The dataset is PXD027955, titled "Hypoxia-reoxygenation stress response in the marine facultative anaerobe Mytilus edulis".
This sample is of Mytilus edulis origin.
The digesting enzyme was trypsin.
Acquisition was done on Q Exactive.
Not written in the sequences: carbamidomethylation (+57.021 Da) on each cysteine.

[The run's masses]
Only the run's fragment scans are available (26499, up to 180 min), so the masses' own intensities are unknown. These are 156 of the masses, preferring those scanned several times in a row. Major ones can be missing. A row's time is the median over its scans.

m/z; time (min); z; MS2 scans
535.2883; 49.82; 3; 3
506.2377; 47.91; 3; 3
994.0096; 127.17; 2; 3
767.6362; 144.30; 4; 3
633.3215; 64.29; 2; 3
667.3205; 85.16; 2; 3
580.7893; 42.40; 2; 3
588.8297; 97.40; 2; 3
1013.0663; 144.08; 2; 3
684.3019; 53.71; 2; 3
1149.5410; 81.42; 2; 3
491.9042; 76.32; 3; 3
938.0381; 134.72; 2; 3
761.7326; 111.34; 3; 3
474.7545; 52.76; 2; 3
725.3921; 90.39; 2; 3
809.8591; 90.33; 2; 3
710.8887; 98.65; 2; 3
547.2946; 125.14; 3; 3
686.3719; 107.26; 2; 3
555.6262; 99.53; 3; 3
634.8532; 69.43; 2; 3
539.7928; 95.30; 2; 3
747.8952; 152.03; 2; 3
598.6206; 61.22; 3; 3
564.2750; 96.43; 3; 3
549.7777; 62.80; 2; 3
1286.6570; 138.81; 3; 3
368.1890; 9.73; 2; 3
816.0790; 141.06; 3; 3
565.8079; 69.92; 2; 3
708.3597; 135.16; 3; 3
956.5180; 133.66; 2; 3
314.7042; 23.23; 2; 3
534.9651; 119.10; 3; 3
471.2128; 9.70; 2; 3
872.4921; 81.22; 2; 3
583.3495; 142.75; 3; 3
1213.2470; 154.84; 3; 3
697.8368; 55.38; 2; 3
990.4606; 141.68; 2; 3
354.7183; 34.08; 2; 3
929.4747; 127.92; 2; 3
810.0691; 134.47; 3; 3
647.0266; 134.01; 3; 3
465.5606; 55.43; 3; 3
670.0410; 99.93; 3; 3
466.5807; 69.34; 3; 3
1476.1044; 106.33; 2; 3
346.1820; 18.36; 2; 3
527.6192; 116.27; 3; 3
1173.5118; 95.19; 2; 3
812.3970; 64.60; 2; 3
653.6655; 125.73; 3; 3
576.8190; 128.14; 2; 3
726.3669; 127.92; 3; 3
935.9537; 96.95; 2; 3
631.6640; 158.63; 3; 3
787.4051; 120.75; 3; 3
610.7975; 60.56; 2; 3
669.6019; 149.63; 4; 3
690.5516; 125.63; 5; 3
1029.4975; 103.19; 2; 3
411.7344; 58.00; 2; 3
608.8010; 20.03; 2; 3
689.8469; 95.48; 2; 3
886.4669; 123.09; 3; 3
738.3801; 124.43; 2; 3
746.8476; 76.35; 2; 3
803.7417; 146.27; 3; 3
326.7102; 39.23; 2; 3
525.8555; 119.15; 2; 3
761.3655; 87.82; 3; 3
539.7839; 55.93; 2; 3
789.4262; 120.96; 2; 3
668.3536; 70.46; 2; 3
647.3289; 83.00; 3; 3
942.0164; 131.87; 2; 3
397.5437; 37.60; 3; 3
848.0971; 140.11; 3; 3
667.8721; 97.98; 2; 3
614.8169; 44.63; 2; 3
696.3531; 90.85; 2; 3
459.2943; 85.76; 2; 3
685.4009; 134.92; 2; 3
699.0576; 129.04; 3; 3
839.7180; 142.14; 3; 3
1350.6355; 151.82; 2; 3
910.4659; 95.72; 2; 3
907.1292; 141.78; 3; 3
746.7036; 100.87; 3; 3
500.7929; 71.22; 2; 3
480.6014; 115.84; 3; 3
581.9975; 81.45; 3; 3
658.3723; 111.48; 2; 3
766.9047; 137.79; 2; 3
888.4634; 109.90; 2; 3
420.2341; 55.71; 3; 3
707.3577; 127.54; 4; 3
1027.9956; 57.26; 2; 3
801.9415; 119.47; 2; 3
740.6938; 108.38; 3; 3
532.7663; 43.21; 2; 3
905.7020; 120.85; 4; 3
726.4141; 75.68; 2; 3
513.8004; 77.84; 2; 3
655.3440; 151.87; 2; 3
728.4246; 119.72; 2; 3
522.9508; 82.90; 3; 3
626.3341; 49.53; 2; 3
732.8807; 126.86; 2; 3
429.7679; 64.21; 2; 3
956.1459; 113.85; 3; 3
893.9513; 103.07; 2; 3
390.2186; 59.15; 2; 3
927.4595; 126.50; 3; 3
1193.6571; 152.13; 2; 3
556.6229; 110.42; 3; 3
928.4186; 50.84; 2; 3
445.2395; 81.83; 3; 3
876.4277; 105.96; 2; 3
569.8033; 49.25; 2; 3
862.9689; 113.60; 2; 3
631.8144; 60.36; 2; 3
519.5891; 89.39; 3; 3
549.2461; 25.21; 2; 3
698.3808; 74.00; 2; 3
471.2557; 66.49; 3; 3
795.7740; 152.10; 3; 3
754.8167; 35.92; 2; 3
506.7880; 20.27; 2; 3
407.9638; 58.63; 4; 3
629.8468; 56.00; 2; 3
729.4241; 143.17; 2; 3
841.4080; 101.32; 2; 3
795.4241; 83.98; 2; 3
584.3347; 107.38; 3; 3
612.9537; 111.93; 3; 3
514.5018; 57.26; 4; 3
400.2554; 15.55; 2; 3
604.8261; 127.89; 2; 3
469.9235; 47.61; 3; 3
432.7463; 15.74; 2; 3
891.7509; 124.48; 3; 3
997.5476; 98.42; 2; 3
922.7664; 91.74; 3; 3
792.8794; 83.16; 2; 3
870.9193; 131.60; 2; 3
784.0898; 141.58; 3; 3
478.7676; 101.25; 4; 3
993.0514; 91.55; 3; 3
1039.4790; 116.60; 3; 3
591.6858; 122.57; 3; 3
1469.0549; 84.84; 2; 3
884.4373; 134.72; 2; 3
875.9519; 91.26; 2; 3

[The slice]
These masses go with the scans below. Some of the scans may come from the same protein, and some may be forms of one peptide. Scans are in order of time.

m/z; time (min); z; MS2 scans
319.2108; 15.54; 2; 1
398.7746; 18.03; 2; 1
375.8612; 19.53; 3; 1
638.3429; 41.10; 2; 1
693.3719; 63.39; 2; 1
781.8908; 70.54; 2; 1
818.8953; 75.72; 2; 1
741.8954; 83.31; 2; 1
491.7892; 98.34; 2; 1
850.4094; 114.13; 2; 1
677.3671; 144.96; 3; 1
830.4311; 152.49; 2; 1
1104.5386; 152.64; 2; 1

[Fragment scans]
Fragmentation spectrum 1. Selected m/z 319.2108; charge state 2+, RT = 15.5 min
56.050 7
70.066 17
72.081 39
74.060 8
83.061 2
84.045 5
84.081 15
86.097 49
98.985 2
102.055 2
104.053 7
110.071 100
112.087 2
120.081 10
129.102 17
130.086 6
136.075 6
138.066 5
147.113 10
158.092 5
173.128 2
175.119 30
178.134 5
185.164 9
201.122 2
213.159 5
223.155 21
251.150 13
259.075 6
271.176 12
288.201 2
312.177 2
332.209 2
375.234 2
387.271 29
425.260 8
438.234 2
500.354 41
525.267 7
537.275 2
Ranked matches: none found

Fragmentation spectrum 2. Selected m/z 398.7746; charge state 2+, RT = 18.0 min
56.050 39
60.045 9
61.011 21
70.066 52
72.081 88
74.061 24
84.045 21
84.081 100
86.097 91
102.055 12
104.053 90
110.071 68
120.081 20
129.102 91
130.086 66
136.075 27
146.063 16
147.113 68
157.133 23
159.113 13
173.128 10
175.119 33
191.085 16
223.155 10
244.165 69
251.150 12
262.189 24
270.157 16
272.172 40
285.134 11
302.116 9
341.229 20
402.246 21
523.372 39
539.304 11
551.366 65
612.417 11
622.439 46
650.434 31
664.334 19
Ranked matches:
1. RLAPIVK - 20%
2. RIAPLVK - 20%
These differ only by I and L, which have the same mass.
Assigned peaks, assuming the first: 84.081 is immonium K-NH3; 86.097 is immonium L/I; 129.102 is y1-H2O; 72.081 is immonium V; 147.113 is y1; 130.086 is y1-NH3; 551.366 is b5; 70.066 is immonium P; 622.439 is a6; 523.372 is a5; 650.434 is b6; 341.229 is b3

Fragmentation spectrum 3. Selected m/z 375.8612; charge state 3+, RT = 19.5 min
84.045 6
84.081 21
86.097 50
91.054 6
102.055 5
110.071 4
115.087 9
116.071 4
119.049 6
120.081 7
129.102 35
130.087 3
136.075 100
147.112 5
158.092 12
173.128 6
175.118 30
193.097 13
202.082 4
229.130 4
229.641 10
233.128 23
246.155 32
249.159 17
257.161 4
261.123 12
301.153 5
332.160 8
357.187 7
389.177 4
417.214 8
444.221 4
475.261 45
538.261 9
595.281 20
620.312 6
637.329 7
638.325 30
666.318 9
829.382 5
Ranked matches:
1. AKPYAGYEAR - 99%
Assigned peaks: 136.075 is immonium Y; 246.155 is y2; 175.118 is y1; 84.081 is immonium K-NH3; 595.281 is y5; 158.092 is y1-NH3; 261.123 is y4-NH3²⁺; 666.318 is y6; 538.261 is y4; 332.160 is internal-PYA; 357.187 is y3-H2O; 84.045 is immonium E-H2O; 102.055 is immonium E; 829.382 is y7; 229.130 is y2-NH3

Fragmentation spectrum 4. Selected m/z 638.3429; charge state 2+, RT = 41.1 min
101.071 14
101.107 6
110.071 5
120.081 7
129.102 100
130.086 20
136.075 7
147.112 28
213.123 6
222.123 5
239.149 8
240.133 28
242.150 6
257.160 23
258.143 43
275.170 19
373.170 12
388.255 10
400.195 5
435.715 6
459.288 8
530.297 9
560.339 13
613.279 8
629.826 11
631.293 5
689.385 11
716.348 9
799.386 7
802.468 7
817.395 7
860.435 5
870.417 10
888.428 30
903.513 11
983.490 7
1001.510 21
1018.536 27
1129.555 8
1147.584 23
Ranked matches:
1. KEDTLETAIQK - 99%
Assigned peaks: 129.102 is y1-H2O; 258.143 is b2; 888.428 is b8; 147.112 is y1; 240.133 is b2-H2O; 1018.536 is y9; 1147.584 is y10; 257.160 is y2-H2O; 1001.510 is b9; 130.086 is y1-NH3; 275.170 is y2; 101.071 is immonium Q; 560.339 is y5; 373.170 is b3; 689.385 is y6; 903.513 is y8; 629.826 is precursor-NH3²⁺; 388.255 is y3; 870.417 is b8-H2O; 716.348 is b6; 1129.555 is b10; 459.288 is y4; 802.468 is y7; 983.490 is b9-H2O; 817.395 is b7; 799.386 is b7-H2O; 101.107 is a1; 435.715 is b8-H2O²⁺; 242.150 is internal-IQ; 860.435 is a8; 400.195 is b7-H2O²⁺

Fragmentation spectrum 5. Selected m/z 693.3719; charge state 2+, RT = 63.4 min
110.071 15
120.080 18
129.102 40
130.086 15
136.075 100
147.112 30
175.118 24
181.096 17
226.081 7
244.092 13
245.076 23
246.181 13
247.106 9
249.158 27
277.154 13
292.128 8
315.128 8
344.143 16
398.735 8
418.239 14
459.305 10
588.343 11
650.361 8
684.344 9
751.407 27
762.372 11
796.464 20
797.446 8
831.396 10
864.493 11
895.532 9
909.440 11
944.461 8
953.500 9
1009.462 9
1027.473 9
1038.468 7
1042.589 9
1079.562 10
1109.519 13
Ranked matches:
1. EDVFVHQTAIVK - 99%
Assigned peaks: 129.102 is y1-H2O; 147.112 is y1; 245.076 is b2; 796.464 is y7; 120.080 is immonium F; 344.143 is b3; 130.086 is y1-NH3; 110.071 is immonium H; 246.181 is y2; 1027.473 is b9; 1009.462 is b9-H2O; 895.532 is y8; 398.735 is y7²⁺

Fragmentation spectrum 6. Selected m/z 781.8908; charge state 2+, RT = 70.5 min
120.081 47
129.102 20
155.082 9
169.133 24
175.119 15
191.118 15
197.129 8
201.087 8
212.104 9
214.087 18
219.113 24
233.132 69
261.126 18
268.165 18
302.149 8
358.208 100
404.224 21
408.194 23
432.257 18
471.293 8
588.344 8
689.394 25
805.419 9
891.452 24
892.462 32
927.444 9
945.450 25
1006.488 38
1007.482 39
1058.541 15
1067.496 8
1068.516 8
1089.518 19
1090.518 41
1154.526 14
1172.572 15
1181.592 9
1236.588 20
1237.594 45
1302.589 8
Ranked matches:
1. FATANIETEDIPNK - 90%
Assigned peaks: 358.208 is y3; 120.081 is immonium F; 945.450 is y8; 219.113 is b2; 129.102 is y1-H2O; 1172.572 is y10; 1058.541 is y9; 191.118 is a2; 927.444 is y8-H2O; 302.149 is b3-H2O; 471.293 is y4

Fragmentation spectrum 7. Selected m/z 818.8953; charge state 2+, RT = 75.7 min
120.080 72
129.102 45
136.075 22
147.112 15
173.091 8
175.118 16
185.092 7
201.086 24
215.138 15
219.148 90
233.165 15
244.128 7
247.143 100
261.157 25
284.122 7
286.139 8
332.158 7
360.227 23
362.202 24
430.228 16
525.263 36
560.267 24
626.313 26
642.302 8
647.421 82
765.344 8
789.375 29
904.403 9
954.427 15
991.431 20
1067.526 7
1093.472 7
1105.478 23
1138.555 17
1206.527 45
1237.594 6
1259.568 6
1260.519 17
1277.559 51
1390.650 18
Ranked matches:
1. VFLATNSDYTYTNK - 99%
Assigned peaks: 247.143 is b2; 219.148 is a2; 120.080 is immonium F; 1277.559 is y11; 1206.527 is y10; 129.102 is y1-H2O; 525.263 is y4; 789.375 is y6; 626.313 is y5; 261.157 is y2; 362.202 is y3; 1105.478 is y9; 360.227 is b3; 136.075 is immonium Y; 991.431 is y8; 1390.650 is y12; 147.112 is y1; 904.403 is y7; 173.091 is internal-AT; 244.128 is y2-NH3

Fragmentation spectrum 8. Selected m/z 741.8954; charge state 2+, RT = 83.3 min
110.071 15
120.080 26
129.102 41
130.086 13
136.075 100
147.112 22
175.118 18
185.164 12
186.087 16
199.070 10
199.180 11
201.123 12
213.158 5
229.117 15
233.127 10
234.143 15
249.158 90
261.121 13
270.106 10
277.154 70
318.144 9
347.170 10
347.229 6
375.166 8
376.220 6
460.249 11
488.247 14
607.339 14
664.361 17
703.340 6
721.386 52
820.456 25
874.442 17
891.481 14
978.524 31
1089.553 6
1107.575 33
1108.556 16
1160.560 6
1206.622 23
Ranked matches:
1. YLVESAVGGPYISK - 99%
Assigned peaks: 136.075 is immonium Y; 249.158 is a2; 277.154 is b2; 721.386 is y7; 129.102 is y1-H2O; 1107.575 is y11; 978.524 is y10; 820.456 is y8; 1206.622 is y12; 147.112 is y1; 664.361 is y6; 234.143 is y2; 229.117 is internal-VE; 607.339 is y5; 891.481 is y9; 130.086 is y1-NH3; 261.121 is internal-PY; 201.123 is internal-IS; 185.164 is internal-LV-CO; 233.127 is internal-PY-CO; 318.144 is internal-GPY; 375.166 is internal-GGPY; 376.220 is b3; 1089.553 is y11-H2O; 347.229 is y3; 213.158 is internal-LV

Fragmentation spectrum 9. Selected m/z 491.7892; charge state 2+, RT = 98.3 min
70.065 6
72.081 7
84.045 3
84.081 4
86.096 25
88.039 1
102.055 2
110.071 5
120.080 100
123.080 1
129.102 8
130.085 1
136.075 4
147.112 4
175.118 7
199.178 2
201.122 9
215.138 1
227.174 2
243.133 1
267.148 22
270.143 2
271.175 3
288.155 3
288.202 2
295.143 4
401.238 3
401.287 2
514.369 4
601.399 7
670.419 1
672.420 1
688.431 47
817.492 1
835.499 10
Ranked matches:
1. FFSSLLIR - 99%
Assigned peaks: 120.080 is immonium F; 688.431 is y6; 86.096 is immonium L/I; 267.148 is a2; 835.499 is y7; 201.122 is internal-SL; 175.118 is y1; 601.399 is y5; 295.143 is b2; 514.369 is y4; 288.155 is internal-SSL; 271.175 is y2-NH3; 401.238 is internal-SSLL; 401.287 is y3; 270.143 is internal-SSL-H2O; 199.178 is internal-LL-CO; 227.174 is internal-LL; 288.202 is y2; 670.419 is y6-H2O; 817.492 is y7-H2O

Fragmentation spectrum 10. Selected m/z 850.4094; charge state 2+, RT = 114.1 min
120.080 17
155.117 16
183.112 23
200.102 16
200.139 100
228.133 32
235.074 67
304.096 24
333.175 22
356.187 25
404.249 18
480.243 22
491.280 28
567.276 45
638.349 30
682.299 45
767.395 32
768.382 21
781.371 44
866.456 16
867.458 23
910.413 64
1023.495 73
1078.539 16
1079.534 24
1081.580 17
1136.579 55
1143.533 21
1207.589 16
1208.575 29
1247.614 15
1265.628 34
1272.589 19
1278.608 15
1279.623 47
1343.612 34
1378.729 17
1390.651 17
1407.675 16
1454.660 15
Ranked matches:
1. M[+15.9949]SSLELLEVDSFGEK - 99%
Assigned peaks: 1023.495 is y9; 235.074 is b2; 910.413 is y8; 1136.579 is y10; 682.299 is y6; 567.276 is y5; 781.371 is y7; 1265.628 is y11; 304.096 is b3-H2O; 333.175 is y3; 480.243 is y4; 768.382 is y14-NH3²⁺; 120.080 is immonium F; 1247.614 is y11-H2O
Probable second peptide in the scan: NIQAEEM[+15.9949]VEFSSGLK [z=2] - 228.133 is b2; 404.249 is y4; 491.280 is y5; 638.349 is y6; 767.395 is y7; 866.456 is y8

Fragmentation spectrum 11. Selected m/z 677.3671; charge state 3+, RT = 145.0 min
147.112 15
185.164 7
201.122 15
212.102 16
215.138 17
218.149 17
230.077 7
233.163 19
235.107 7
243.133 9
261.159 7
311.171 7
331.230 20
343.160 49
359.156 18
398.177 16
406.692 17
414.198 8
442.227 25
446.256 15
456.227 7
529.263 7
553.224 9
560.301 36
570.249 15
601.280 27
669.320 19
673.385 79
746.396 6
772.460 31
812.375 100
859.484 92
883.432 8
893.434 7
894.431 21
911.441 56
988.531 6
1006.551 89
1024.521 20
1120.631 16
Ranked matches:
1. LEKDDPNVLFSVINDLAK - 99%
Assigned peaks: 812.375 is b7; 859.484 is y8; 1006.551 is y9; 673.385 is y6; 911.441 is b8; 343.160 is internal-IND; 560.301 is y5; 772.460 is y7; 601.280 is b5; 442.227 is internal-VIND; 331.230 is y3; 1024.521 is b9; 233.163 is internal-LF-CO; 359.156 is internal-KDD; 215.138 is a2; 218.149 is y2; 406.692 is b7²⁺; 398.177 is b7-NH3²⁺; 212.102 is internal-PN; 446.256 is y4; 201.122 is y2-NH3; 147.112 is y1; 243.133 is b2; 414.198 is internal-NDLA; 235.107 is internal-FS; 893.434 is b8-H2O; 261.159 is internal-LF; 456.227 is b8²⁺; 311.171 is internal-PNV; 230.077 is internal-ND

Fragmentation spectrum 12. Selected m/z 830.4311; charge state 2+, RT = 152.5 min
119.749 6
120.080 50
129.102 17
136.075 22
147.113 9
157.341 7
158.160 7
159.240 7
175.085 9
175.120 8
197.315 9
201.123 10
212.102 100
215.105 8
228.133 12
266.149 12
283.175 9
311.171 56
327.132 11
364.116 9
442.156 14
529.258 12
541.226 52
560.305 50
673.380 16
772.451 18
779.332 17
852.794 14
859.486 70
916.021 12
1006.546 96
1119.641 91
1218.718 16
Relative to scan 11, the neutral mass is about 370.23 Da lighter. Recurring here: scan 11's y1, y5, y6, y7, y8 and y9.
Ranked matches:
1. DDPNVLFSVINDLAK - 99%
Assigned peaks: 212.102 is internal-PN; 1006.546 is y9; 1119.641 is y10; 859.486 is y8; 311.171 is internal-PNV; 541.226 is b5; 120.080 is immonium F; 560.305 is y5; 772.451 is y7; 129.102 is y1-H2O; 1218.718 is y11; 673.380 is y6; 442.156 is b4; 228.133 is internal-IN; 327.132 is internal-DPN; 201.123 is y2-NH3; 147.113 is y1

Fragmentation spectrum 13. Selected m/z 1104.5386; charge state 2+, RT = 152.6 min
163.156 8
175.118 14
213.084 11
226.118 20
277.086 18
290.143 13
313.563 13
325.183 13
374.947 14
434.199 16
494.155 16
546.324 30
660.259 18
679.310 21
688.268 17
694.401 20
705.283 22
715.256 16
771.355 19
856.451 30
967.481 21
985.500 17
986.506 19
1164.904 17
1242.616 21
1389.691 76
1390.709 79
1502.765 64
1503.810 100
Ranked matches:
1. M[+15.9949]ETNNVIFSAVEYFSQALK with an M+1 precursor - 90%
Assigned peaks: 1389.691 is y12; 1502.765 is y13; 856.451 is y7; 546.324 is y5; 705.283 is b6; 967.481 is y8-H2O; 1242.616 is y11; 986.506 is y8+i; 277.086 is b2; 688.268 is b6-NH3; 985.500 is y8; 434.199 is internal-FSQA; 213.084 is b2-CH4SO

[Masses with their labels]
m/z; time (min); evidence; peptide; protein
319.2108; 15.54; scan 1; not assigned; -
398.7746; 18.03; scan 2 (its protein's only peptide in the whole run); RLAPIVK (only a guess); CCHC-type domain-containing protein (A0A8S3VIN3), if the peptide is right (rests on one peptide)
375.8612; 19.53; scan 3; AKPYAGYEAR; Uncharacterized protein (A0A8S3QAL6)
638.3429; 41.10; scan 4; KEDTLETAIQK; TROVE2 (A0A8S3SBJ0)
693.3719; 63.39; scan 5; EDVFVHQTAIVK; YBX1 (A0A8S3TBN4)
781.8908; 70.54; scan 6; FATANIETEDIPNK; Amine oxidase (A0A8S3TAR4)
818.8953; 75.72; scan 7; VFLATNSDYTYTNK; E3.1.3.5 (A0A8S3T186)
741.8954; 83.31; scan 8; YLVESAVGGPYISK; Uncharacterized protein (A0A8S3QB74)
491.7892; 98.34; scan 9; FFSSLLIR; Uncharacterized protein (A0A8S3QB74)
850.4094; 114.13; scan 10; M[+15.9949]SSLELLEVDSFGEK; TROVE2 (A0A8S3SBJ0)
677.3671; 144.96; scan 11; LEKDDPNVLFSVINDLAK; Uncharacterized protein (A0A8S3QB74)
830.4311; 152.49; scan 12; DDPNVLFSVINDLAK; Uncharacterized protein (A0A8S3QB74)
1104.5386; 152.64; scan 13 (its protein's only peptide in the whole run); M[+15.9949]ETNNVIFSAVEYFSQALK with an M+1 precursor; DOCK3 (A0A8S3SFP6) (rests on one peptide)

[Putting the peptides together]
- Scans 4 and 10: 2 peptides of TROVE2 (MEDL_31790, A0A8S3SBJ0). These scans cover residues 306-320 and 445-455 of its 640 residues.
- Scans 8, 9, 11 and 12: 4 peptides of Uncharacterized protein (MEDL_8298, A0A8S3QB74). These scans cover residues 505-522, 702-709 and 796-809 of its 1102 residues.